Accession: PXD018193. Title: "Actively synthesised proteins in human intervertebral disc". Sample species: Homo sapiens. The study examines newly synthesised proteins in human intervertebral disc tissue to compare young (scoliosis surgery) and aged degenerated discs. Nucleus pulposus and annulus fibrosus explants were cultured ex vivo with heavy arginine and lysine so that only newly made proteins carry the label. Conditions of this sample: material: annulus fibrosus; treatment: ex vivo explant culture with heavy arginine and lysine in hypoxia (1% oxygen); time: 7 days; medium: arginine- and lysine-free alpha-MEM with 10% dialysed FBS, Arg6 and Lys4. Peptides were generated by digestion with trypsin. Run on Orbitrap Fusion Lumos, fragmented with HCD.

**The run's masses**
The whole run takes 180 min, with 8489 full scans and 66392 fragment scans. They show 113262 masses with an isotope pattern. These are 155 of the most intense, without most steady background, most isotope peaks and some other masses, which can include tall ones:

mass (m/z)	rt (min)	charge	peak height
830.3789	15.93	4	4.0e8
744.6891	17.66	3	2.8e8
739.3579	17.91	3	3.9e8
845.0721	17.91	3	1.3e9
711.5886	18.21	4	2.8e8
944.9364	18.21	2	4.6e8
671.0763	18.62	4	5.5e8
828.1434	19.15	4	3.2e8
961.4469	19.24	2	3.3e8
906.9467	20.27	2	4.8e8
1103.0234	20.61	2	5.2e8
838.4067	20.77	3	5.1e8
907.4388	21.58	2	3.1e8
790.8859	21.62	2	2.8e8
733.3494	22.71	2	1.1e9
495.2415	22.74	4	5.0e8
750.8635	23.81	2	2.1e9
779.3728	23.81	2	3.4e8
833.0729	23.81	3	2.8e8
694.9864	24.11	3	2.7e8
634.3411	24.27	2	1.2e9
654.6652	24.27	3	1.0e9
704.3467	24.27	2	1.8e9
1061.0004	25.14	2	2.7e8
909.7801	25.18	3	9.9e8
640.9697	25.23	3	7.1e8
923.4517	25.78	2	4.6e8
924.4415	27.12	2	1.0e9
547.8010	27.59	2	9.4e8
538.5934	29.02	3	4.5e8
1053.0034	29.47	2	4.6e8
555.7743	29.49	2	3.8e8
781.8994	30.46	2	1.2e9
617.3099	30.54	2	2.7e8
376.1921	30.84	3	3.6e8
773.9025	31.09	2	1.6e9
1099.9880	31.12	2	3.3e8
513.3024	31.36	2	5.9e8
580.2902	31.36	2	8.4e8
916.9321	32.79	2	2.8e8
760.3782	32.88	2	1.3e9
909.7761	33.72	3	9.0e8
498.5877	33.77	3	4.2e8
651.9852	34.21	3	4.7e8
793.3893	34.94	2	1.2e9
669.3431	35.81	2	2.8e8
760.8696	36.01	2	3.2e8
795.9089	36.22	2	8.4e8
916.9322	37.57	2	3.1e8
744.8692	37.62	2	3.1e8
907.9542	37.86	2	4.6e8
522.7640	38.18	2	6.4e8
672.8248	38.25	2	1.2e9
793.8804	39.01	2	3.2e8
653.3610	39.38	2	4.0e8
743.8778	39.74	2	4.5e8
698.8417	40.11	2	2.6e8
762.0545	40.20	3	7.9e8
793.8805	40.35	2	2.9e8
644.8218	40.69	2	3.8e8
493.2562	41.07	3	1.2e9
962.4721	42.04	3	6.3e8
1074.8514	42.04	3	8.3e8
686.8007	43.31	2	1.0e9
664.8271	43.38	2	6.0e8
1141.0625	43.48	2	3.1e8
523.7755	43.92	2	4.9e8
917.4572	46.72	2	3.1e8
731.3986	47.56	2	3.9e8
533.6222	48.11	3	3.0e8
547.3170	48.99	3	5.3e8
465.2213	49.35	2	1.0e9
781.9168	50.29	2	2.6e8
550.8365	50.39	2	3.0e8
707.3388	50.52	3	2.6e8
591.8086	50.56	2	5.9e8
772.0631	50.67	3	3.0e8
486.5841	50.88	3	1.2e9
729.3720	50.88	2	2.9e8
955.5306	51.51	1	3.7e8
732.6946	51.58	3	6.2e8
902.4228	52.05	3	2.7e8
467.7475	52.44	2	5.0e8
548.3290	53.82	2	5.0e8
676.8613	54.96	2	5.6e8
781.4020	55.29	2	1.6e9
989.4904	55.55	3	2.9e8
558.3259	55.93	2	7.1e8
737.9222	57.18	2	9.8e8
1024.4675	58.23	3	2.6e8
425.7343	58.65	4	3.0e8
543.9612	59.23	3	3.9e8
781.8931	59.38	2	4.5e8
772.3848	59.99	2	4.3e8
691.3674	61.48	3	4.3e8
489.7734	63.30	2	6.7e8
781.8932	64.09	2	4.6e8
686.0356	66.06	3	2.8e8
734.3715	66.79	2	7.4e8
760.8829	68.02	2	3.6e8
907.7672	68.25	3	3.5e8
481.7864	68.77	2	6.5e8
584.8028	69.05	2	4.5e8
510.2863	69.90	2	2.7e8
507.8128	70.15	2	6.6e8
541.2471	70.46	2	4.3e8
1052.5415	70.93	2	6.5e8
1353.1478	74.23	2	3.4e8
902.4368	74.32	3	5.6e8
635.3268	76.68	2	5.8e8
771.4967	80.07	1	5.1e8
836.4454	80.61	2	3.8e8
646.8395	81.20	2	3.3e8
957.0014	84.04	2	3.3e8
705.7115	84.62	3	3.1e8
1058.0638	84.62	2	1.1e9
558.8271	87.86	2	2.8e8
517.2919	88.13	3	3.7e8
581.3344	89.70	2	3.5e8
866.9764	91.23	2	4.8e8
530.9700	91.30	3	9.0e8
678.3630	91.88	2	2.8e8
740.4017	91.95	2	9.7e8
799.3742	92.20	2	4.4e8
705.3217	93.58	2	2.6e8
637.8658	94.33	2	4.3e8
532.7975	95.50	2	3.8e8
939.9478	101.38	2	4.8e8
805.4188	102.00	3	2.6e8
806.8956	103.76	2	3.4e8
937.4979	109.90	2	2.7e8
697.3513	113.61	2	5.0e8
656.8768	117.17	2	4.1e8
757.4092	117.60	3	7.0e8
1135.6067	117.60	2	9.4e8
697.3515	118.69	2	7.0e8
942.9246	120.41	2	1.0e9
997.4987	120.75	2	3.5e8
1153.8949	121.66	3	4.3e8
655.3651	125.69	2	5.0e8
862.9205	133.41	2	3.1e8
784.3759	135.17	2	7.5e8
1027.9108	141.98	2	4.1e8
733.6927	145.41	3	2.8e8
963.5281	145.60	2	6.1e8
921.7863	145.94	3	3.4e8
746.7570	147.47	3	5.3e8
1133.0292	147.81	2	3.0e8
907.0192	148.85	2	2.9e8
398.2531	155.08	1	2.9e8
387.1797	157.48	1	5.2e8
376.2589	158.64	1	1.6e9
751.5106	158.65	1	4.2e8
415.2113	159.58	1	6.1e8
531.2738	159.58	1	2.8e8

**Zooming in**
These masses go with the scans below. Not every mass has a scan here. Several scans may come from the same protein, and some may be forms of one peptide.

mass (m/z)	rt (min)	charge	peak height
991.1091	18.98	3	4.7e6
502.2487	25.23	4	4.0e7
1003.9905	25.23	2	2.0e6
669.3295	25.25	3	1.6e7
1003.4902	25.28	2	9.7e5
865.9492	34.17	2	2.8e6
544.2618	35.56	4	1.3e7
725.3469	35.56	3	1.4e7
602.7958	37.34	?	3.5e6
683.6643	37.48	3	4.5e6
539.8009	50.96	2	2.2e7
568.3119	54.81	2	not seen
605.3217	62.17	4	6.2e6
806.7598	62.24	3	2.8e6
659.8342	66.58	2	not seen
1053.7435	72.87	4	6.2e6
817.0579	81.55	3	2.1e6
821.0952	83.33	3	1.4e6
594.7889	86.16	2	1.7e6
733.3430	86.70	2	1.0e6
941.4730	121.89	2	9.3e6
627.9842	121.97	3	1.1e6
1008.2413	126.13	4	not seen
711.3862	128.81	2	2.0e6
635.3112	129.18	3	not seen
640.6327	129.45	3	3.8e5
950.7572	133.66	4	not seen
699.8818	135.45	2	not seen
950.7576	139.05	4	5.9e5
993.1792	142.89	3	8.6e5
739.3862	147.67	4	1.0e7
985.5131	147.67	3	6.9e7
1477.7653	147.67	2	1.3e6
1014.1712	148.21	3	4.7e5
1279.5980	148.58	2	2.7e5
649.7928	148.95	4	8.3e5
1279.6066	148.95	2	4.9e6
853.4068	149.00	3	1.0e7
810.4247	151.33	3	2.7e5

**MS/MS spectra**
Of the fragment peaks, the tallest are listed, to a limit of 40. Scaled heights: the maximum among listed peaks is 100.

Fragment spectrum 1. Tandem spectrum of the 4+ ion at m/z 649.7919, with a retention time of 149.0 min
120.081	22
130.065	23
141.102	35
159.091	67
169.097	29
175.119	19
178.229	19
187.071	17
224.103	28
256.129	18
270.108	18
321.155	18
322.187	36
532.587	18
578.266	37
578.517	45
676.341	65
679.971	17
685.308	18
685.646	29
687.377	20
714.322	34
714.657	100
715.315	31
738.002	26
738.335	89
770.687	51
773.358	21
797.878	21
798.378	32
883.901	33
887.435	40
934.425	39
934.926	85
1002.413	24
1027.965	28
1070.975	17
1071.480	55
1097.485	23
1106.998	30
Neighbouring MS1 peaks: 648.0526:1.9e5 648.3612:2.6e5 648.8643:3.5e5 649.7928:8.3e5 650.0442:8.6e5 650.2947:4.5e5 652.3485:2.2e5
Assignment: no confident match

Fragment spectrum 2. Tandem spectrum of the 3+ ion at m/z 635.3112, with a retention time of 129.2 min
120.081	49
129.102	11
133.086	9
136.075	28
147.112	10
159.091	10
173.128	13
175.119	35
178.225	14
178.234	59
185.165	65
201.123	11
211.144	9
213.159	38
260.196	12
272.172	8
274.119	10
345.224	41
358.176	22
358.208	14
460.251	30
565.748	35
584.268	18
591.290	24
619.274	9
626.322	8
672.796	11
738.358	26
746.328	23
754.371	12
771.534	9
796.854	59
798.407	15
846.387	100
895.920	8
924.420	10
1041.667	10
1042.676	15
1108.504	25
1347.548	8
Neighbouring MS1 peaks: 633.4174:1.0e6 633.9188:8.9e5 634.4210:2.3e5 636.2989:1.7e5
Assignment: LVVTFVDPSGEFMDAVR with a sodium ion in place of a proton (+21.982 Da); the site is not settled (90%)
From: Cartilage intermediate layer protein 2 (CILP2, Q8IUL8)
Annotation: 120.081: imm. F | 173.128: VT-CO internal | 175.119: y1 | 185.165: a2 | 201.123: VT internal | 213.159: b2 | 345.224: y3 | 460.251: y4 | 591.290: y5 | 672.796: y12^2 | 738.358: y6 | 746.328: y13^2 | 796.854: y14^2 | 846.387: y15^2 | 895.920: y16^2 | 924.420: y8 | 1108.504: y10

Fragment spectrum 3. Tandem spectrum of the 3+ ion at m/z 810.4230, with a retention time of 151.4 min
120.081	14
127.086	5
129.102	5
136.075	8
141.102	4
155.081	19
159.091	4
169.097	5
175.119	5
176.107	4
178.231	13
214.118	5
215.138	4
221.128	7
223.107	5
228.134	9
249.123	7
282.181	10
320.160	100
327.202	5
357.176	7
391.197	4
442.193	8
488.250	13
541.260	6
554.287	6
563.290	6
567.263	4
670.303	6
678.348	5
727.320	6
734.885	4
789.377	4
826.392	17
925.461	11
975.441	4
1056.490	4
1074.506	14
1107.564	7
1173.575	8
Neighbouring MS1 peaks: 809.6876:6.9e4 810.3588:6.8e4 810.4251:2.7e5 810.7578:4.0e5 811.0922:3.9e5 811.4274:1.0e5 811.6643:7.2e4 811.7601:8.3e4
Assignment: FTPSEQVEGVVVTLVNLEPAPGF (90%)
From: Cartilage intermediate layer protein 2 (CILP2, Q8IUL8)
Annotation: 120.081: imm. F | 127.086: PG-CO internal | 141.102: PA-CO internal | 155.081: PG internal | 169.097: PA internal | 214.118: VN internal | 215.138: TL internal | 221.128: a2 | 223.107: y2 | 228.134: QV internal | 249.123: b2 | 320.160: y3 | 327.202: LVN internal | 357.176: EQV internal | 391.197: y4 | 442.193: PSEQ internal | 488.250: y5 | 541.260: PSEQV internal | 670.303: PSEQVE internal | 789.377: b7 | 975.441: b9 | 1056.490: b10-H2O | 1074.506: b10 | 1173.575: b11

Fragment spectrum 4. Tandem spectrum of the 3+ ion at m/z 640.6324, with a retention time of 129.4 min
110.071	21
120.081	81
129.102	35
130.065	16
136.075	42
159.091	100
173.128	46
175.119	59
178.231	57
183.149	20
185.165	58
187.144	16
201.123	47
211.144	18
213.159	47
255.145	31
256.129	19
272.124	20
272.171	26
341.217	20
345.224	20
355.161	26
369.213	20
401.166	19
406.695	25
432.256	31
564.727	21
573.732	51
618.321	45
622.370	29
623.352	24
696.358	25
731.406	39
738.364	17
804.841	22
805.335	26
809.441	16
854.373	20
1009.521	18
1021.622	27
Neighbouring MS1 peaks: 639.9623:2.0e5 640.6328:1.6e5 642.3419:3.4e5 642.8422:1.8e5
Assignment: LVVTFVDPSGEFMDAVR with a calcium ion in place of two protons (+37.947 Da) (unlocalised) (40%); or none of these (60%)
From: Cartilage intermediate layer protein 2 (CILP2, Q8IUL8), if the peptide is right
Annotation: 120.081: imm. F | 175.119: y1 | 185.165: a2 | 213.159: b2 | 345.224: y3 | 738.364: y6 | 804.841: y14^2 | 854.373: y15^2

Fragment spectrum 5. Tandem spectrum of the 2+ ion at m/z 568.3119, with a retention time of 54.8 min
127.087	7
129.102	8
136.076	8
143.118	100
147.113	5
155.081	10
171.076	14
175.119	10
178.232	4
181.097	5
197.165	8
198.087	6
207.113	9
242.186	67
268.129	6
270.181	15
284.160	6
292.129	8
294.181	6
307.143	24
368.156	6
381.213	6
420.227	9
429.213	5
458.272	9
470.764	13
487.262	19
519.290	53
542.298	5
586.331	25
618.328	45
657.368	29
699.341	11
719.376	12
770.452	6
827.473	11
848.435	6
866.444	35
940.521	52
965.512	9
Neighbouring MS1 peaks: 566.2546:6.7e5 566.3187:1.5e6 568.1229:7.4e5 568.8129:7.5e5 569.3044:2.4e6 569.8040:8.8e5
Assignment: [Carbamidomethyl]-IVFTPTIC[Carbamidomethyl]K (80%); or none of these (20%)
From: Latent-transforming growth factor beta-binding protein 2 (LTBP2, Q14767), if the peptide is right
Annotation: 129.102: y1-H2O | 143.118: a1 | 147.113: y1 | 242.186: a2 | 270.181: b2 | 307.143: y2 | 420.227: y3 | 618.328: y5 | 719.376: y6 | 848.435: y7-H2O | 866.444: y7 | 965.512: y8

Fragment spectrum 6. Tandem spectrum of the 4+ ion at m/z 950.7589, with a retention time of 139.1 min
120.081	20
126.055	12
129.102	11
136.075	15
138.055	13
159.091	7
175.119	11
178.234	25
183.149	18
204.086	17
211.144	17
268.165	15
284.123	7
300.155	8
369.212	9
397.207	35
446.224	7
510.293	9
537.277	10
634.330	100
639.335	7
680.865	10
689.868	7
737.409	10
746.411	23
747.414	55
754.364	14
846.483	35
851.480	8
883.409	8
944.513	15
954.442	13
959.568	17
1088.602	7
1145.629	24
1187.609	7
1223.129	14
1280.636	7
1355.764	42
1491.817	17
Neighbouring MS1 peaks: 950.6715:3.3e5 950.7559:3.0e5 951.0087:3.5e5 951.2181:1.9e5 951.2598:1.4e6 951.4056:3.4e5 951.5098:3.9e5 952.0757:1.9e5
Assignment: KAPVILHTSQSN[Deamidated]TIPLGELEDEAPLGELVLPSGAFR (60%); or KAPVILHTSQ[Deamidated]SNTIPLGELEDEAPLGELVLPSGAFR (25%); or none of these (15%)
From: Cartilage intermediate layer protein 2 (CILP2, Q8IUL8)
Annotation (top candidate): 120.081: imm. F | 175.119: y1 | 183.149: IP-CO internal | 211.144: IP internal | 268.165: APV internal | 300.155: LGE internal | 397.207: PLGE internal | 510.293: PLGEL internal | 537.277: y5 | 634.330: y6 | 639.335: PLGELE internal | 680.865: b13-H2O^2 | 689.868: b13^2 | 737.409: b14-H2O^2 | 746.411: b14^2 | 747.414: y7 | 846.483: y8 | 851.480: b16^2 | 944.513: b18^2 | 959.568: y9 | 1088.602: y10 | 1145.629: y11 | 1187.609: b22^2 | 1223.129: b23^2 | 1355.764: y13 | 1491.817: b14

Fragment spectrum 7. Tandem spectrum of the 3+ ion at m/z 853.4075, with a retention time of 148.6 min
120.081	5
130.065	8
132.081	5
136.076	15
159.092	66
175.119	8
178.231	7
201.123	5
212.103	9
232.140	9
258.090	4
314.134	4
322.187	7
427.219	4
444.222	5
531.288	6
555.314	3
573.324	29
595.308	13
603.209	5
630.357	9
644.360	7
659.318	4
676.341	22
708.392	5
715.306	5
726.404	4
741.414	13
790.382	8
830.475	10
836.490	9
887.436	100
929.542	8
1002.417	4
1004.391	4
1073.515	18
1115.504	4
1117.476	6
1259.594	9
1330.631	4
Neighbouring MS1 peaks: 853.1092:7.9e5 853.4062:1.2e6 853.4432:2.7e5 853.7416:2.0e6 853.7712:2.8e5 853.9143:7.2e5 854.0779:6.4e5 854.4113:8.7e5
Assignment: EGTPASWTGDLLAWWPNPQEFR (90%)
From: Cartilage intermediate layer protein 2 (CILP2, Q8IUL8)
Annotation: 120.081: imm. F | 159.092: imm. W | 175.119: y1 | 212.103: PN internal | 322.187: y2 | 444.222: y7^2 | 659.318: y5-NH3 | 676.341: y5 | 790.382: y6 | 887.436: y7 | 1002.417: b10 | 1073.515: y8 | 1115.504: b11 | 1259.594: y9 | 1330.631: y10

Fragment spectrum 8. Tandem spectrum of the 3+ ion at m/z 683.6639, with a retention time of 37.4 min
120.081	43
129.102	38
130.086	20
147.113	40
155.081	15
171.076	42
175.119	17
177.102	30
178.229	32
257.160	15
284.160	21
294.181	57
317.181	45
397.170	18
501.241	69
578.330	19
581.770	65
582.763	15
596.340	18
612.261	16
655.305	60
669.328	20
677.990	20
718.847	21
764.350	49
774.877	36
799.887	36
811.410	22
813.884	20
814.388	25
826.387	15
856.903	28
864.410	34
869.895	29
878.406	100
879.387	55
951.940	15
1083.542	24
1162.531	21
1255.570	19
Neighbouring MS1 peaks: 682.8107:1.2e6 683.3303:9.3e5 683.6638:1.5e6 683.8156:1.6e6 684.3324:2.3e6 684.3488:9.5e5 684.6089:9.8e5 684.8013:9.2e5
Assignment: [Carbamyl]-SVRDPERPGTSAAC[Carbamidomethyl]VEFK (30%); or none of these (70%)
From: Cartilage intermediate layer protein 2 (CILP2, Q8IUL8), if the peptide is right
Annotation: 120.081: imm. F | 129.102: y1-H2O | 130.086: y1-NH3 | 147.113: y1 | 294.181: y2 | 501.241: b4 | 677.990: precursor-NH3^3 | 764.350: b14^2 | 774.877: y14^2 | 813.884: b15^2 | 814.388: b15^2 isotope | 869.895: b16-NH3^2 | 878.406: b16^2 | 951.940: b17^2

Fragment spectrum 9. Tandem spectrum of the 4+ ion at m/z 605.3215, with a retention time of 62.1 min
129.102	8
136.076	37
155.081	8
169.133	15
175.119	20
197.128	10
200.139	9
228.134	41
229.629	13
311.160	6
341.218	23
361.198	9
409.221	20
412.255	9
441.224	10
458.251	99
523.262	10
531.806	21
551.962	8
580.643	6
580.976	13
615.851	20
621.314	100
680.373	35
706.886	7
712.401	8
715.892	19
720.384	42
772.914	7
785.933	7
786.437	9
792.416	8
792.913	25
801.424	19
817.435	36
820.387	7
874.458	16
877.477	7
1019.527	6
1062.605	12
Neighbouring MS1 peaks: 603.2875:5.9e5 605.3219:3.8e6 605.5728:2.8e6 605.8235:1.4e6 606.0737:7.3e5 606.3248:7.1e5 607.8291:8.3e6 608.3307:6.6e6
Assignment: INLAKPRPGDPAEANGPVYPWR (99%)
From: Cartilage intermediate layer protein 2 (CILP2, Q8IUL8)
Annotation: 136.076: imm. Y | 155.081: PG internal | 169.133: PV-CO internal | 175.119: y1 | 197.128: PV internal | 200.139: a2 | 228.134: b2 | 229.629: y3^2 | 311.160: y4^2 | 341.218: b3 | 361.198: y2 | 409.221: y6^2 | 412.255: b4 | 441.224: y3-NH3 | 458.251: y3 | 523.262: PRPGD internal | 531.806: b10^2 | 615.851: b12^2 | 621.314: y4 | 680.373: b13^2 | 706.886: b14-H2O^2 | 715.892: b14^2 | 720.384: y5 | 772.914: b15^2 | 792.416: b16-H2O^2 | 792.913: b16-NH3^2 | 801.424: b16^2 | 817.435: y6 | 874.458: y7 | 1062.605: b10

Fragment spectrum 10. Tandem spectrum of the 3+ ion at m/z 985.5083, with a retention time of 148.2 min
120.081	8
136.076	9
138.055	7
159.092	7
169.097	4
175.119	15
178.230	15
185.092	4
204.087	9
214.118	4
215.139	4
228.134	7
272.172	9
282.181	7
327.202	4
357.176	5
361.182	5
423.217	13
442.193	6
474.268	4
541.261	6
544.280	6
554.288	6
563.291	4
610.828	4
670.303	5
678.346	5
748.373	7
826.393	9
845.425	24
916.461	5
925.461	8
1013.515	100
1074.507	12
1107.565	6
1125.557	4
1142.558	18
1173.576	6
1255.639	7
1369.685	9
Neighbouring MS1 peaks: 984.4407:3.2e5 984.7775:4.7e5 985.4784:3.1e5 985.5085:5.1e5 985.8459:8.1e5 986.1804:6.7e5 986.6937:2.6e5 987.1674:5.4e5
Compared with scan 3, the neutral mass is about 525.26 Da heavier. Recurring here: that scan's b10 and b11. Moved by the same mass: scan 3's y2 to 748.373 (y7 here), y3 to 845.425 (y8 here), y4 to 916.461 (y9 here), y5 to 1013.515 (y10 here).
Assignment: FTPSEQVEGVVVTLVNLEPAPGFSANPR (90%)
From: Cartilage intermediate layer protein 2 (CILP2, Q8IUL8)
Annotation: 120.081: imm. F | 169.097: PA internal | 175.119: y1 | 185.092: PS internal | 214.118: VN internal | 215.139: TL internal | 228.134: QV internal | 272.172: y2 | 327.202: LVN internal | 357.176: EQV internal | 423.217: y8^2 | 442.193: PSEQ internal | 541.261: PSEQV internal | 544.280: y5 | 670.303: PSEQVE internal | 748.373: y7 | 845.425: y8 | 916.461: y9 | 1013.515: y10 | 1074.507: b10 | 1142.558: y11 | 1173.576: b11 | 1255.639: y12 | 1369.685: y13

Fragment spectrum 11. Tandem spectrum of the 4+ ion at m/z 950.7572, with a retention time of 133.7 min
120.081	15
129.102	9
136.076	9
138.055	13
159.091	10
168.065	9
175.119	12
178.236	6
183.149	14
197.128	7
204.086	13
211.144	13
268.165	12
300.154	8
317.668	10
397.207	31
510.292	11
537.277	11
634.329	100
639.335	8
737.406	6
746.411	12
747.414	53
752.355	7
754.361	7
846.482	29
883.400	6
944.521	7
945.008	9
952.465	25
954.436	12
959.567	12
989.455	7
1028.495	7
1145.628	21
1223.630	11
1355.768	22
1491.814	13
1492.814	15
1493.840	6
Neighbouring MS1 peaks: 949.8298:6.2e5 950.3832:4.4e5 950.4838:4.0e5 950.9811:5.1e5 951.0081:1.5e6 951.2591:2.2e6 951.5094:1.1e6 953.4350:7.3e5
Assignment: KAPVILHTSQSN[Deamidated]TIPLGELEDEAPLGELVLPSGAFR (60%); or KAPVILHTSQ[Deamidated]SNTIPLGELEDEAPLGELVLPSGAFR (20%); or none of these (20%)
From: Cartilage intermediate layer protein 2 (CILP2, Q8IUL8), if the peptide is right
Annotation (top candidate): 120.081: imm. F | 175.119: y1 | 183.149: IP-CO internal | 197.128: PV internal | 211.144: IP internal | 268.165: APV internal | 300.154: LGE internal | 317.668: y6^2 | 397.207: PLGE internal | 510.292: PLGEL internal | 537.277: y5 | 634.329: y6 | 639.335: PLGELE internal | 737.406: b14-H2O^2 | 746.411: b14^2 | 747.414: y7 | 846.482: y8 | 959.567: y9 | 1145.628: y11 | 1355.768: y13 | 1491.814: b14 | 1492.814: b14 isotope

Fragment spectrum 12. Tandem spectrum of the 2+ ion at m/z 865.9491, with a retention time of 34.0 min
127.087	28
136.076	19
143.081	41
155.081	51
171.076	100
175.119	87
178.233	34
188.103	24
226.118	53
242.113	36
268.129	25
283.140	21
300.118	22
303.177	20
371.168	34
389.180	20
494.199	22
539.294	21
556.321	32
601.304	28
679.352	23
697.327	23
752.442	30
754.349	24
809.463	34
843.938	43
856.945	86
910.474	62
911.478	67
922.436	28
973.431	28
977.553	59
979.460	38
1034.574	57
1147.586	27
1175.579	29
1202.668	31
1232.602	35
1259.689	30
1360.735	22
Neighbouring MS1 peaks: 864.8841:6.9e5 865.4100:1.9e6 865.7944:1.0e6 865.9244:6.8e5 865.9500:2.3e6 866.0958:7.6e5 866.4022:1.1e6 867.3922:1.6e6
Assignment: no confident match

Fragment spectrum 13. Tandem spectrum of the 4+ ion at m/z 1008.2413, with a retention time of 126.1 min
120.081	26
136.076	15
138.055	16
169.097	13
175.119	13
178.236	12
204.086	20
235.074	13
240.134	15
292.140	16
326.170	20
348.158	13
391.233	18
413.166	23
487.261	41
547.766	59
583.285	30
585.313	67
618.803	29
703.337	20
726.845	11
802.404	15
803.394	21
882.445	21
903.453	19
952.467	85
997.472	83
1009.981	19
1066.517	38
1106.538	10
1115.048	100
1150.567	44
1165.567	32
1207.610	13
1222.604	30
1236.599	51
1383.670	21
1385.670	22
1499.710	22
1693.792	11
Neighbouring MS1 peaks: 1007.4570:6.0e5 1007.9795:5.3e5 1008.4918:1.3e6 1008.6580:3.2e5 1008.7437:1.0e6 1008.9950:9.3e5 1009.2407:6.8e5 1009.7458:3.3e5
Assignment: H[Carbamidomethyl]PPPVPAEDPAAFSM[Oxidation]LAPLDPLGHNYGVYTVTDQSPR (50%); or [Carbamidomethyl]-HPPPVPAEDPAAFSM[Oxidation]LAPLDPLGHNYGVYTVTDQSPR (15%); or none of these (35%)
From: Cartilage intermediate layer protein 2 (CILP2, Q8IUL8), if the peptide is right
Annotation (top candidate): 120.081: imm. F | 136.076: imm. Y | 169.097: PA internal | 175.119: y1 | 235.074: SM[Oxidation] internal | 240.134: PAA internal | 292.140: b2 | 326.170: PLD internal | 348.158: SM[Oxidation]L internal | 391.233: PPPV internal | 413.166: PAED internal | 487.261: y4 | 547.766: b10^2 | 583.285: b11^2 | 585.313: b5 | 618.803: b12^2 | 703.337: y6 | 726.845: b14-H2O^2 | 802.404: y7 | 882.445: b8 | 903.453: y8 | 952.467: y17^2 | 997.472: b9 | 1009.981: y18^2 | 1066.517: y9 | 1106.538: y20-NH3^2 | 1115.048: y20^2 | 1150.567: y21^2 | 1165.567: b11 | 1222.604: y11 | 1236.599: b12 | 1383.670: b13 | 1385.670: y12 | 1499.710: y13 | 1693.792: y15

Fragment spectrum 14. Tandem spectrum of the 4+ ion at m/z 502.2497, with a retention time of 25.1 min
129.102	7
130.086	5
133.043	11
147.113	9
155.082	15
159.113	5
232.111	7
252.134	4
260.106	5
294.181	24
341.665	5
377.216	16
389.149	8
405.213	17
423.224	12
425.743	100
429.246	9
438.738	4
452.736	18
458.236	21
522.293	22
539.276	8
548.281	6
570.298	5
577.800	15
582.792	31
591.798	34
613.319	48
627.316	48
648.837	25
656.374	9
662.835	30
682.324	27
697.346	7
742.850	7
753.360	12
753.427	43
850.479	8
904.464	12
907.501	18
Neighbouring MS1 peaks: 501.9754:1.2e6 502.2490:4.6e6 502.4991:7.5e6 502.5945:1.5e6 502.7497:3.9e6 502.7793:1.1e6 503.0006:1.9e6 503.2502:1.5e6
Assignment: SVRDPERPGTSAAC[Carbamidomethyl]VEFK (99%)
From: Cartilage intermediate layer protein 2 (CILP2, Q8IUL8)
Annotation: 129.102: y1-H2O | 130.086: y1-NH3 | 133.043: imm. C(cam) | 147.113: y1 | 155.082: PG internal | 159.113: a2 | 232.111: C[Carbamidomethyl]V-CO internal | 260.106: C[Carbamidomethyl]V internal | 294.181: y2 | 341.665: y5^2 | 389.149: C[Carbamidomethyl]VE internal | 405.213: y3-H2O | 423.224: y3 | 458.236: b4 | 522.293: y4 | 539.276: b10-H2O^2 | 548.281: b10^2 | 582.792: b11-H2O^2 | 591.798: b11^2 | 627.316: b12^2 | 662.835: b13^2 | 682.324: y5 | 742.850: b14^2 | 753.360: y6

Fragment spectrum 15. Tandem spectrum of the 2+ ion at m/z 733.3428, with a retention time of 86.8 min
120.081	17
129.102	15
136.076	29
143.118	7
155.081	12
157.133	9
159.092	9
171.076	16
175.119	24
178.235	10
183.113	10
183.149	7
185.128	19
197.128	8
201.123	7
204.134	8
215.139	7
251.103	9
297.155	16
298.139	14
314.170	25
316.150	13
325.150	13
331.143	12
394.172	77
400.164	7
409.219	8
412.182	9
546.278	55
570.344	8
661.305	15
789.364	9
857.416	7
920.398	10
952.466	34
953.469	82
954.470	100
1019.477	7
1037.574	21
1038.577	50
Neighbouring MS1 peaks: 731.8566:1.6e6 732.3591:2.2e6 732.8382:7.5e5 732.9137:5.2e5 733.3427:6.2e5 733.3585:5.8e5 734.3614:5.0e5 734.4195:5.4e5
Assignment: QPGFHC[Carbamidomethyl]LPC[Carbamidomethyl]PPR (35%); or none of these (65%)
From: Thrombospondin-2 (THBS2, P35442), if the peptide is right
Annotation: 120.081: imm. F | 175.119: y1 | 412.182: b7-NH3^2 | 920.398: b8-NH3

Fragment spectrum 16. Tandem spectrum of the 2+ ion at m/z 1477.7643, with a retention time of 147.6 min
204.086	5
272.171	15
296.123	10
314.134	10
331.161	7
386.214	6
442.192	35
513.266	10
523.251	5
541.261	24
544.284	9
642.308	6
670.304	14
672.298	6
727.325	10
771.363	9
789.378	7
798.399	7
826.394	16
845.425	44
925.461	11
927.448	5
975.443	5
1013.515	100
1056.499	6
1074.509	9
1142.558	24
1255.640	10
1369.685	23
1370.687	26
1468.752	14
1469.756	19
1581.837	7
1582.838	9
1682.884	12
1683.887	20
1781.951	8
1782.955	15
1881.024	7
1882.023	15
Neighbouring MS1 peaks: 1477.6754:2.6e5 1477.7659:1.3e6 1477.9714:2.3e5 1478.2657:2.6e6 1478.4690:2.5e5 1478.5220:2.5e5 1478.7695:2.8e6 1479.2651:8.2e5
The same neutral mass as scan 10, at another charge. Recurring here: that scan's b10, y2, y5, y8, y10, y11, y12 and y13.
Assignment: FTPSEQVEGVVVTLVNLEPAPGFSANPR (99%)
From: Cartilage intermediate layer protein 2 (CILP2, Q8IUL8)
Annotation: 272.171: y2 | 296.123: PSE-H2O internal | 314.134: PSE internal | 386.214: y3 | 442.192: PSEQ internal | 541.261: PSEQV internal | 544.284: y5 | 670.304: PSEQVE internal | 672.298: b6-H2O | 771.363: b7-H2O | 789.378: b7 | 845.425: y8 | 975.443: b9 | 1013.515: y10 | 1056.499: b10-H2O | 1074.509: b10 | 1142.558: y11 | 1255.640: y12 | 1369.685: y13 | 1370.687: y13 isotope | 1468.752: y14 | 1469.756: b14-NH3 | 1581.837: y15 | 1582.838: y15 isotope | 1682.884: y16 | 1683.887: y16 isotope | 1781.951: y17 | 1782.955: y17 isotope | 1881.024: y18 | 1882.023: y18 isotope

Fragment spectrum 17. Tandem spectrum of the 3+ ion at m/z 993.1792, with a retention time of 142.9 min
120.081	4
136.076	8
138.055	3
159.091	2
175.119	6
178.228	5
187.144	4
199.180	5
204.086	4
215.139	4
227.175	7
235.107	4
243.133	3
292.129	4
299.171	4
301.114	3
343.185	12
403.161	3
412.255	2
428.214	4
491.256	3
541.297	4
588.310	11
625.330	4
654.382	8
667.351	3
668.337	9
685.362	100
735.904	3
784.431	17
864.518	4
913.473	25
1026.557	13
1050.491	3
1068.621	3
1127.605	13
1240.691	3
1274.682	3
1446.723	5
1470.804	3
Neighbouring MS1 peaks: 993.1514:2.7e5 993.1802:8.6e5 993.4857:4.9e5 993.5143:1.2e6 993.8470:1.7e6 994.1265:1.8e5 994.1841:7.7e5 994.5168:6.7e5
Assignment: ILLGQEPIGFTAYQGDFTIEVPPSTQR (99%)
From: Cartilage intermediate layer protein 2 (CILP2, Q8IUL8)
Annotation: 120.081: imm. F | 136.076: imm. Y | 175.119: y1 | 187.144: TI-CO internal | 199.180: a2 | 215.139: TI internal | 227.175: b2 | 235.107: AY internal | 243.133: IE internal | 292.129: YQ internal | 299.171: LGQ internal | 301.114: QGD internal | 343.185: y6^2 | 412.255: LLGQ internal | 428.214: LGQE internal | 491.256: y4 | 588.310: y5 | 654.382: b6 | 667.351: y6-H2O | 668.337: y6-NH3 | 685.362: y6 | 784.431: y7 | 864.518: b8 | 913.473: y8 | 1026.557: y9 | 1127.605: y10 | 1240.691: b12 | 1274.682: y11 | 1446.723: y13

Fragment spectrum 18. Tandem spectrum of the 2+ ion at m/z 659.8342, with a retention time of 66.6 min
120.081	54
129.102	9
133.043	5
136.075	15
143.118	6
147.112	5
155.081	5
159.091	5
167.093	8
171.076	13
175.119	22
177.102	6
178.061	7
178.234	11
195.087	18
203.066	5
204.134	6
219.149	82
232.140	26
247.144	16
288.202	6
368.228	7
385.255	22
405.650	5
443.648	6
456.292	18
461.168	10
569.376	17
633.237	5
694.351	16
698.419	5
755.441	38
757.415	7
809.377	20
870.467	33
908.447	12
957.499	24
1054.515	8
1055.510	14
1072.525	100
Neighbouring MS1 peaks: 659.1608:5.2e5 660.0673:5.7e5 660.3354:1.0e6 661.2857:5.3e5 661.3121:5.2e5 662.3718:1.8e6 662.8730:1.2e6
Assignment: FVDSDGELAPLR (99%)
From: Cartilage intermediate layer protein 2 (CILP2, Q8IUL8)
Annotation: 120.081: imm. F | 175.119: y1 | 203.066: DS internal | 219.149: a2 | 247.144: b2 | 288.202: y2 | 368.228: y3-NH3 | 385.255: y3 | 456.292: y4 | 569.376: y5 | 698.419: y6 | 755.441: y7 | 870.467: y8 | 957.499: y9 | 1054.515: y10-H2O | 1072.525: y10

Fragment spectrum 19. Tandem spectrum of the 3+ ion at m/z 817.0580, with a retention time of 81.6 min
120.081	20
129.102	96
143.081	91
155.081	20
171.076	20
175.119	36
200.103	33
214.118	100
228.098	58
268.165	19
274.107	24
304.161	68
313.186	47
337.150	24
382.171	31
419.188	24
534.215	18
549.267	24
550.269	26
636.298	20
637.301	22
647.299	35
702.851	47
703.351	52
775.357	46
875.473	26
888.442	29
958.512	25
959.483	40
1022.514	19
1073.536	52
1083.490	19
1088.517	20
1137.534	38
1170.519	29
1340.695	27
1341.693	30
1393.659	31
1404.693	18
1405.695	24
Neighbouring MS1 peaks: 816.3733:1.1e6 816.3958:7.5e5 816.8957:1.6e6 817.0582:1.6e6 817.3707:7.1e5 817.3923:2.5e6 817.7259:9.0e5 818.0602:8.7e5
Assignment: [Carbamidomethyl]-VGVVQYSHEGTFEAIQLDDER (75%); or none of these (25%)
From: Collagen alpha-2(VI) chain (COL6A2, P12110), if the peptide is right
Annotation: 120.081: imm. F | 129.102: a1 | 175.119: y1 | 214.118: b2 | 304.161: y2 | 313.186: b3 | 419.188: y3 | 534.215: y4 | 647.299: y5 | 775.357: y6 | 888.442: y7 | 959.483: y8 | 1088.517: y9 | 1393.659: y12

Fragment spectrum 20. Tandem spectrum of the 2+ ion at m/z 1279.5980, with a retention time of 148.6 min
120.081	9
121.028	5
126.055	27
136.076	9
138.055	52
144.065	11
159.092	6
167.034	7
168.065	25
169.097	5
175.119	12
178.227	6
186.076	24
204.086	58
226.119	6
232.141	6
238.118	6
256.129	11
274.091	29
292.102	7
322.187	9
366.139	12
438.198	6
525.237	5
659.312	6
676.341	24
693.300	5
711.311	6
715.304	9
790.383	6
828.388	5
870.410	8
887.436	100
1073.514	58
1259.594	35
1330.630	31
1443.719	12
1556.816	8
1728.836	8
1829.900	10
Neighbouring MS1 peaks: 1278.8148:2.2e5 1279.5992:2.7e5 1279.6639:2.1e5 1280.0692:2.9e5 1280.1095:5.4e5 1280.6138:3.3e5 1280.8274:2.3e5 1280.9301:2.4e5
The same neutral mass as scan 7, in a different charge state and at about the same time. Shared peaks include scan 7's y1, y2, y5, y6, y7, y8, y9 and y10.
Assignment: EGTPASWTGDLLAWWPNPQEFR (90%)
From: Cartilage intermediate layer protein 2 (CILP2, Q8IUL8)
Annotation: 120.081: imm. F | 159.092: imm. W | 169.097: PA internal | 175.119: y1 | 226.119: PQ internal | 238.118: GTP-H2O internal | 256.129: GTP internal | 322.187: y2 | 438.198: b5-H2O | 659.312: y5-NH3 | 676.341: y5 | 711.311: b7-H2O | 790.383: y6 | 870.410: y7-NH3 | 887.436: y7 | 1073.514: y8 | 1259.594: y9 | 1330.630: y10 | 1443.719: y11 | 1728.836: y14 | 1829.900: y15

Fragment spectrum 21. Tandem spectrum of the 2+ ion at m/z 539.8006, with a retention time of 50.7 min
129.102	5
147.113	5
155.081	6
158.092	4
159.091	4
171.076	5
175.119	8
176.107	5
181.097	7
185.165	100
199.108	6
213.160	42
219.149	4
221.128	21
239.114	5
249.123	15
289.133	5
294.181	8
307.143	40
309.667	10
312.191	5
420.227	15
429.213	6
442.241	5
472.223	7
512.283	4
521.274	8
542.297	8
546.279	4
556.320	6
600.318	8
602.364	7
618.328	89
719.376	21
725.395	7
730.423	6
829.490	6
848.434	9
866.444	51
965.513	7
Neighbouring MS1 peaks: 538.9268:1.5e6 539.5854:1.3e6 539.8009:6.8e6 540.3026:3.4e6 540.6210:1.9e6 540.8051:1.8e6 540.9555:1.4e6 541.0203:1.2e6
Assignment: IVFTPTIC[Carbamidomethyl]K (99%)
From: Latent-transforming growth factor beta-binding protein 2 (LTBP2, Q14767)
Annotation: 129.102: y1-H2O | 147.113: y1 | 181.097: TP-H2O internal | 185.165: a2 | 199.108: TP internal | 213.160: b2 | 221.128: FT-CO internal | 249.123: FT internal | 289.133: y2-H2O | 294.181: PTI-H2O internal | 307.143: y2 | 309.667: y5^2 | 312.191: PTI internal | 420.227: y3 | 472.223: PTIC[Carbamidomethyl] internal | 521.274: y4 | 600.318: y5-H2O | 618.328: y5 | 719.376: y6 | 848.434: y7-H2O | 866.444: y7 | 965.513: y8

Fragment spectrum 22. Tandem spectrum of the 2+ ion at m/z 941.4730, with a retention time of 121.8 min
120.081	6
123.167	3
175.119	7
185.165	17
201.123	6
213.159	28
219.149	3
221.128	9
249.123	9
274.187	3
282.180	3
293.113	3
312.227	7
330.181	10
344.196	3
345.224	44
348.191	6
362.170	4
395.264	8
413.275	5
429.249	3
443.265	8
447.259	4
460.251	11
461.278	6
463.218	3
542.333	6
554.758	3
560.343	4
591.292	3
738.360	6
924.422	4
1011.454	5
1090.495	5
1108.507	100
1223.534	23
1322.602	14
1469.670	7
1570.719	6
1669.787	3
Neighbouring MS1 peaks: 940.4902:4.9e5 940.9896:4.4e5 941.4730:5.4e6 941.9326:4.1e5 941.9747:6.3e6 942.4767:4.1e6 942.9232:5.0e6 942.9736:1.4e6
Against scan 2, this peptide measures about 21.98 Da lighter. Shared peaks include that scan's b2, y1, y3, y4, y5, y6, y8 and y10.
Assignment: LVVTFVDPSGEFMDAVR (99%)
From: Cartilage intermediate layer protein 2 (CILP2, Q8IUL8)
Annotation: 120.081: imm. F | 175.119: y1 | 185.165: a2 | 201.123: VT internal | 213.159: b2 | 221.128: TF-CO internal | 249.123: TF internal | 274.187: y2 | 312.227: b3 | 330.181: VTF-H2O internal | 345.224: y3 | 348.191: VTF internal | 362.170: FVD internal | 395.264: b4-H2O | 413.275: b4 | 447.259: VVTF internal | 460.251: y4 | 463.218: TFVD internal | 542.333: b5-H2O | 554.758: y10^2 | 560.343: b5 | 591.292: y5 | 738.360: y6 | 924.422: y8 | 1011.454: y9 | 1090.495: y10-H2O | 1108.507: y10 | 1223.534: y11 | 1322.602: y12 | 1469.670: y13 | 1570.719: y14 | 1669.787: y15

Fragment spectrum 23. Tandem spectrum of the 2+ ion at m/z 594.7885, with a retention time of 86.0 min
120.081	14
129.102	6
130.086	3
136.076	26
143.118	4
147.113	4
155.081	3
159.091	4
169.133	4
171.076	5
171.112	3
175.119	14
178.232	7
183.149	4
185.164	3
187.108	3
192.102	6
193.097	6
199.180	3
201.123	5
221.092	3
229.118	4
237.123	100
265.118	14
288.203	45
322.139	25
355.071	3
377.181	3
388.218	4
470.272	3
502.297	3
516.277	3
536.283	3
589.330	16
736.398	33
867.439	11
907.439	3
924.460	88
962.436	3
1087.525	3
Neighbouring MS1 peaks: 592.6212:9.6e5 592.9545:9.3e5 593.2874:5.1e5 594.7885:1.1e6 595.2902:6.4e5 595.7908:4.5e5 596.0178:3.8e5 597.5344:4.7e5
Assignment: TYGMFSVDLR (99%)
From: Cartilage intermediate layer protein 2 (CILP2, Q8IUL8)
Annotation: 120.081: imm. F | 136.076: imm. Y | 175.119: y1 | 187.108: SV internal | 193.097: YG-CO internal | 201.123: DL-CO internal | 221.092: YG internal | 229.118: DL internal | 237.123: a2 | 265.118: b2 | 288.203: y2 | 322.139: b3 | 502.297: y4 | 589.330: y5 | 736.398: y6 | 867.439: y7 | 907.439: y8-NH3 | 924.460: y8 | 1087.525: y9

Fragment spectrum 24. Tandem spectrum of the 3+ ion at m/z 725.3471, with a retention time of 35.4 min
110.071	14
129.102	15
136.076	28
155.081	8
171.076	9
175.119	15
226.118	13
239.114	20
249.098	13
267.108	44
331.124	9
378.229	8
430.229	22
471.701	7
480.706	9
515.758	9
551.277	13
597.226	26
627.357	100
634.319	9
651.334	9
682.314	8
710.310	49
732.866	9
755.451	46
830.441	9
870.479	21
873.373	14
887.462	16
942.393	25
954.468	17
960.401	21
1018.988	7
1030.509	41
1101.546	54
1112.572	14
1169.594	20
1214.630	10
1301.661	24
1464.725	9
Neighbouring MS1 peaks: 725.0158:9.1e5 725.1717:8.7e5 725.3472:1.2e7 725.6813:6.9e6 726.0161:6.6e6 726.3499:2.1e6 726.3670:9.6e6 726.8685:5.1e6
Assignment: HESENLYSIAC[Carbamidomethyl]DKPQQVR (99%)
From: Collagen alpha-2(VI) chain (COL6A2, P12110)
Annotation: 110.071: imm. H | 136.076: imm. Y | 175.119: y1 | 226.118: PQ internal | 239.114: a2 | 249.098: b2-H2O | 267.108: b2 | 331.124: SEN internal | 378.229: y6^2 | 471.701: b8-H2O^2 | 480.706: b8^2 | 515.758: y8^2 | 551.277: y9^2 | 597.226: b5 | 627.357: y5 | 651.334: y11^2 | 682.314: a6 | 710.310: b6 | 732.866: y12^2 | 755.451: y6 | 870.479: y7 | 873.373: b7 | 942.393: b8-H2O | 954.468: y16^2 | 960.401: b8 | 1018.988: y17^2 | 1030.509: y8 | 1101.546: y9 | 1214.630: y10 | 1301.661: y11 | 1464.725: y12

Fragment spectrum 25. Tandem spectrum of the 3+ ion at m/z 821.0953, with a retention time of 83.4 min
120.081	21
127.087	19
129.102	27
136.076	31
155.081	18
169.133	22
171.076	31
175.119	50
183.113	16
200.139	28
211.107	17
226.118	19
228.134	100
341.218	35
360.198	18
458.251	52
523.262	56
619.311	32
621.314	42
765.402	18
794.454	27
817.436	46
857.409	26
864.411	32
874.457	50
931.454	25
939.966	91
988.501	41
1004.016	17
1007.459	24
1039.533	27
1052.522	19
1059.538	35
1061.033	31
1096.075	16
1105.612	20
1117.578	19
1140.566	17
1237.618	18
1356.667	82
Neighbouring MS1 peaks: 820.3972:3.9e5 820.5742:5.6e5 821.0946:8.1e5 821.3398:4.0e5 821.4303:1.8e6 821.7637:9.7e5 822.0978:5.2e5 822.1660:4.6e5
Assignment: none found

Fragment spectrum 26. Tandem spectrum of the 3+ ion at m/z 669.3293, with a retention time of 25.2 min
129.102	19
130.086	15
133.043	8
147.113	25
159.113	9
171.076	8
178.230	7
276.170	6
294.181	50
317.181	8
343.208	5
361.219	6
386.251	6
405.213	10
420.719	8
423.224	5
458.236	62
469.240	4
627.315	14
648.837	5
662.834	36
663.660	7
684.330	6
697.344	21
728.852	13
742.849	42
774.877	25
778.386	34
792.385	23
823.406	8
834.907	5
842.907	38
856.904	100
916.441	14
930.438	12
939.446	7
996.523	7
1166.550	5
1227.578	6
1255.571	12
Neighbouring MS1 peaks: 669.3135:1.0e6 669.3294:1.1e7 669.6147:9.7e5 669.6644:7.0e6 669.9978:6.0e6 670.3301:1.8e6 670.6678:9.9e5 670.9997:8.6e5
Same neutral mass as scan 14, at another charge and at about the same time. Recurring here: scan 14's b4, b12^2, b13^2, b14^2, y1, y2 and y3.
Assignment: SVRDPERPGTSAAC[Carbamidomethyl]VEFK (99%)
From: Cartilage intermediate layer protein 2 (CILP2, Q8IUL8)
Annotation: 129.102: y1-H2O | 130.086: y1-NH3 | 133.043: imm. C(cam) | 147.113: y1 | 159.113: a2 | 276.170: y2-H2O | 294.181: y2 | 343.208: b3 | 405.213: y3-H2O | 420.719: b7^2 | 423.224: y3 | 458.236: b4 | 627.315: b12^2 | 662.834: b13^2 | 663.660: precursor-NH3^3 | 684.330: b6 | 742.849: b14^2 | 774.877: y14^2 | 792.385: b15^2 | 823.406: b7-NH3 | 856.904: b16^2 | 930.438: b17^2 | 1166.550: y11

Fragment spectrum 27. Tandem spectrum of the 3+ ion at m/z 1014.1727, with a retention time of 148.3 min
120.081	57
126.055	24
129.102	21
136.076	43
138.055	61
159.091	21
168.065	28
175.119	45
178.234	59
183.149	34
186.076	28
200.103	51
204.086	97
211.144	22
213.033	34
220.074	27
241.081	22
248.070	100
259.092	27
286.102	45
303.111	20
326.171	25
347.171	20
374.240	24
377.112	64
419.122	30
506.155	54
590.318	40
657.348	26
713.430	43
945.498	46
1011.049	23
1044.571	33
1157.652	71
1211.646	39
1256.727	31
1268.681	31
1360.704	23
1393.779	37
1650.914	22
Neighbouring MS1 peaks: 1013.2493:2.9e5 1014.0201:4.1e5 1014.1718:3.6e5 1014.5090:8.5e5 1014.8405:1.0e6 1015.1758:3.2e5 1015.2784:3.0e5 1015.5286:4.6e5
Assignment: SC[Carbamidomethyl]EELGNMVQELSGLHVLVNQLSENLK (99%)
From: Thrombospondin-2 (THBS2, P35442)
Annotation: 129.102: y1-H2O | 220.074: a2 | 248.070: b2 | 303.111: GNM internal | 374.240: y3 | 377.112: b3 | 419.122: C[Carbamidomethyl]EE internal | 506.155: b4 | 590.318: y5 | 945.498: y8 | 1011.049: y18^2 | 1044.571: y9 | 1157.652: y10 | 1211.646: y22^2 | 1256.727: y11 | 1393.779: y12 | 1650.914: y15

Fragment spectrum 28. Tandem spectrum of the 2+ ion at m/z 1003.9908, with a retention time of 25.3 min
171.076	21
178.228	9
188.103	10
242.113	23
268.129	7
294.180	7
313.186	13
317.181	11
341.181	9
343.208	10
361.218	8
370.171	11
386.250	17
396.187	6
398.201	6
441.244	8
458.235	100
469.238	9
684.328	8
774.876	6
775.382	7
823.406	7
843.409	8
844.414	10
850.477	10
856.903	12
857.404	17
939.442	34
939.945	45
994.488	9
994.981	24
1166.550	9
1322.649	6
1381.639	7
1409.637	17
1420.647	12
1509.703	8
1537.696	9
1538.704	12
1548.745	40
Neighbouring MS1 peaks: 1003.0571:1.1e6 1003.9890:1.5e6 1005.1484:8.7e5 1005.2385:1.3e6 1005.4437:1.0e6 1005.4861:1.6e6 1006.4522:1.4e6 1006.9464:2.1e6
Assignment: SVRDPERPGTSAAC[Carbamidomethyl]VEFK isolated at M+1 (90%)
From: Cartilage intermediate layer protein 2 (CILP2, Q8IUL8)
Annotation: 294.180: y2 | 343.208: b3 | 458.235: b4 | 684.328: b6 | 774.876: y14^2 | 775.382: y14^2 isotope | 823.406: b7-NH3 | 856.903: b16^2 | 857.404: b16^2 isotope | 994.981: precursor-NH3^2 | 1166.550: y11 | 1322.649: y12 | 1548.745: y14

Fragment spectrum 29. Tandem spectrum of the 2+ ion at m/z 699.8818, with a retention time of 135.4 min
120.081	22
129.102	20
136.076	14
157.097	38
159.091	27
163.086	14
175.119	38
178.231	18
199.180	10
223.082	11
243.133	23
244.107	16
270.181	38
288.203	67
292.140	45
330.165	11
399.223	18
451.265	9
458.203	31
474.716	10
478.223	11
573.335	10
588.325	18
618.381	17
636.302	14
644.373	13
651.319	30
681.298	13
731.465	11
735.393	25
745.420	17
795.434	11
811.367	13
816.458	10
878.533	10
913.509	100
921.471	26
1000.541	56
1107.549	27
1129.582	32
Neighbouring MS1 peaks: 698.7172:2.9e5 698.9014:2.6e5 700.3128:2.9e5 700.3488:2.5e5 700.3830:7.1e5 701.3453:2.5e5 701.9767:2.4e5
Assignment: [Carbamyl]-LLESPATALGDIR (90%)
From: Cartilage intermediate layer protein 2 (CILP2, Q8IUL8)
Annotation: 129.102: a1 | 157.097: b1 | 175.119: y1 | 243.133: LE internal | 270.181: b2 | 288.203: y2 | 330.165: LES internal | 399.223: b3 | 573.335: y5 | 644.373: y6 | 745.420: y7 | 816.458: y8 | 913.509: y9 | 1000.541: y10 | 1129.582: y11

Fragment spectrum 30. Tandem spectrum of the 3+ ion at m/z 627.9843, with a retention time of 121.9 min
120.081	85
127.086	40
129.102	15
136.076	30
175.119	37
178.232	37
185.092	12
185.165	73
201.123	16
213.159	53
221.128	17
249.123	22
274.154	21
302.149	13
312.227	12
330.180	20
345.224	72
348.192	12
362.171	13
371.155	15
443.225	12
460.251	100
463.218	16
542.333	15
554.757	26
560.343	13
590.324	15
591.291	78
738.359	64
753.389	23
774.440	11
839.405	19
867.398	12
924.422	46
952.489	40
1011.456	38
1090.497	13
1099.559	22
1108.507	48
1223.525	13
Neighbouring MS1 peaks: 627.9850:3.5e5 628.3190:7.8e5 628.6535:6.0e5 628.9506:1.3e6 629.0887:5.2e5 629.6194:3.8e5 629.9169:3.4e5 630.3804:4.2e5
The same neutral mass as scan 22, in a different charge state and at about the same time. The peaks in common include scan 22's y4, y5, y6, y8, y9, y10, y10^2 and y11.
Assignment: LVVTFVDPSGEFMDAVR (99%)
From: Cartilage intermediate layer protein 2 (CILP2, Q8IUL8)
Annotation: 120.081: imm. F | 175.119: y1 | 185.092: PS internal | 185.165: a2 | 201.123: VT internal | 213.159: b2 | 221.128: TF-CO internal | 249.123: TF internal | 312.227: b3 | 330.180: VTF-H2O internal | 345.224: y3 | 348.192: VTF internal | 362.171: FVD internal | 371.155: PSGE internal | 443.225: y4-NH3 | 460.251: y4 | 463.218: TFVD internal | 542.333: b5-H2O | 554.757: y10^2 | 560.343: b5 | 591.291: y5 | 738.359: y6 | 774.440: b7 | 867.398: y7 | 924.422: y8 | 1011.456: y9 | 1090.497: y10-H2O | 1108.507: y10 | 1223.525: y11

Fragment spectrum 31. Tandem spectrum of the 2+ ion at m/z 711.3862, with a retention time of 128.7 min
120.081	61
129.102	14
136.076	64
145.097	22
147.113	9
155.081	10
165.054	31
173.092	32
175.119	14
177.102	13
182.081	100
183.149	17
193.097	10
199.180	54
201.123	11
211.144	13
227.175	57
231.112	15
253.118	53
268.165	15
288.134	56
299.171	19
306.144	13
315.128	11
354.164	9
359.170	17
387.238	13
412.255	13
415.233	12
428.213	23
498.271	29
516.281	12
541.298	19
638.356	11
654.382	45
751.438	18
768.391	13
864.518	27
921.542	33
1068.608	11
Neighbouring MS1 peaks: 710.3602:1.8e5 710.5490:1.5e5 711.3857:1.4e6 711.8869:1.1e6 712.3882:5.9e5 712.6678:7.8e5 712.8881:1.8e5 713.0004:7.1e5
Relative to scan 17, the neutral mass is about 1555.76 Da lighter. Recurring here: scan 17's b2, b6 and b8.
Assignment: ILLGQEPIGFTAY (99%)
From: Cartilage intermediate layer protein 2 (CILP2, Q8IUL8)
Annotation: 120.081: imm. F | 136.076: imm. Y | 145.097: TA-CO internal | 155.081: TA-H2O internal | 173.092: TA internal | 182.081: y1 | 183.149: PI-CO internal | 199.180: a2 | 211.144: PI internal | 227.175: b2 | 253.118: y2 | 268.165: PIG internal | 288.134: GFT-H2O internal | 299.171: LGQ internal | 306.144: GFT internal | 315.128: GQE internal | 354.164: y3 | 412.255: LLGQ internal | 415.233: PIGF internal | 428.213: LGQE internal | 516.281: PIGFT internal | 654.382: b6 | 751.438: b7 | 768.391: y7 | 864.518: b8 | 921.542: b9 | 1068.608: b10

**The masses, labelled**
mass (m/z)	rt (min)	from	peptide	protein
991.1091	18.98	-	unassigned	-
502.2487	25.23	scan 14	SVRDPERPGTSAAC[Carbamidomethyl]VEFK	CILP2
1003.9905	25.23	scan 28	SVRDPERPGTSAAC[Carbamidomethyl]VEFK isolated at M+1	CILP2
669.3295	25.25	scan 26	SVRDPERPGTSAAC[Carbamidomethyl]VEFK	CILP2
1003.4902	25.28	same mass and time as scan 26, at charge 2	SVRDPERPGTSAAC[Carbamidomethyl]VEFK	CILP2
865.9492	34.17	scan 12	unassigned	-
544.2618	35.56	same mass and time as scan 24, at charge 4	HESENLYSIAC[Carbamidomethyl]DKPQQVR	COL6A2
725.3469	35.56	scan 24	HESENLYSIAC[Carbamidomethyl]DKPQQVR	COL6A2
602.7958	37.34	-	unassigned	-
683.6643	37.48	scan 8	[Carbamyl]-SVRDPERPGTSAAC[Carbamidomethyl]VEFK (only a guess)	CILP2, if the peptide is right
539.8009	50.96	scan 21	IVFTPTIC[Carbamidomethyl]K	LTBP2
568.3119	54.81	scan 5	[Carbamidomethyl]-IVFTPTIC[Carbamidomethyl]K (uncertain)	LTBP2, if the peptide is right
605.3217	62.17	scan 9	INLAKPRPGDPAEANGPVYPWR	CILP2
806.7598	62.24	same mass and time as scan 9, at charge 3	INLAKPRPGDPAEANGPVYPWR	CILP2
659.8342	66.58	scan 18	FVDSDGELAPLR	CILP2
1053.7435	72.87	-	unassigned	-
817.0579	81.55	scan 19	[Carbamidomethyl]-VGVVQYSHEGTFEAIQLDDER (uncertain)	COL6A2, if the peptide is right
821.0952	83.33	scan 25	unassigned	-
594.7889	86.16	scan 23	TYGMFSVDLR	CILP2
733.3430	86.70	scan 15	QPGFHC[Carbamidomethyl]LPC[Carbamidomethyl]PPR (only a guess)	THBS2, if the peptide is right
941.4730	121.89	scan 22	LVVTFVDPSGEFMDAVR	CILP2
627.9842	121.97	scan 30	LVVTFVDPSGEFMDAVR	CILP2
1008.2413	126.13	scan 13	H[Carbamidomethyl]PPPVPAEDPAAFSM[Oxidation]LAPLDPLGHNYGVYTVTDQSPR (uncertain)	CILP2, if the peptide is right
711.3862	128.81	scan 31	ILLGQEPIGFTAY	CILP2
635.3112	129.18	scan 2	LVVTFVDPSGEFMDAVR plus a sodium ion in place of a proton (+21.982 Da), site not determined	CILP2
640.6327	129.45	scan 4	LVVTFVDPSGEFMDAVR + a calcium ion in place of two protons (+37.947 Da) (site open) (only a guess)	CILP2, if the peptide is right
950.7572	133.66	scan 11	KAPVILHTSQSN[Deamidated]TIPLGELEDEAPLGELVLPSGAFR (uncertain)	CILP2, if the peptide is right
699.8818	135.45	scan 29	[Carbamyl]-LLESPATALGDIR	CILP2
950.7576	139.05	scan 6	KAPVILHTSQSN[Deamidated]TIPLGELEDEAPLGELVLPSGAFR (site uncertain)	CILP2
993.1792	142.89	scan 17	ILLGQEPIGFTAYQGDFTIEVPPSTQR	CILP2
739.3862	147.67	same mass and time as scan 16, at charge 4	FTPSEQVEGVVVTLVNLEPAPGFSANPR	CILP2
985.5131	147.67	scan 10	FTPSEQVEGVVVTLVNLEPAPGFSANPR	CILP2
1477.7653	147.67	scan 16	FTPSEQVEGVVVTLVNLEPAPGFSANPR	CILP2
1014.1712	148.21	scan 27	SC[Carbamidomethyl]EELGNMVQELSGLHVLVNQLSENLK	THBS2
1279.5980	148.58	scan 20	EGTPASWTGDLLAWWPNPQEFR	CILP2
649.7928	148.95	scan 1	unassigned	-
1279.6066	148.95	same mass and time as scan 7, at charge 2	EGTPASWTGDLLAWWPNPQEFR	CILP2
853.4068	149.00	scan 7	EGTPASWTGDLLAWWPNPQEFR	CILP2
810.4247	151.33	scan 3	FTPSEQVEGVVVTLVNLEPAPGF	CILP2

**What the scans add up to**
- Scans 2, 3, 6, 7, 9, 10, 14, 16, 17, 18, 20, 22, 23, 26, 28, 29, 30 and 31: 12 peptides of Cartilage intermediate layer protein 2 (CILP2, Q8IUL8). These scans cover residues 493-536, 557-592, 627-648, 749-776, 861-882, 916-937, 977-994 and 1118-1130 of its 1156 residues. Scans 4, 8, 11 and 13 may belong here too.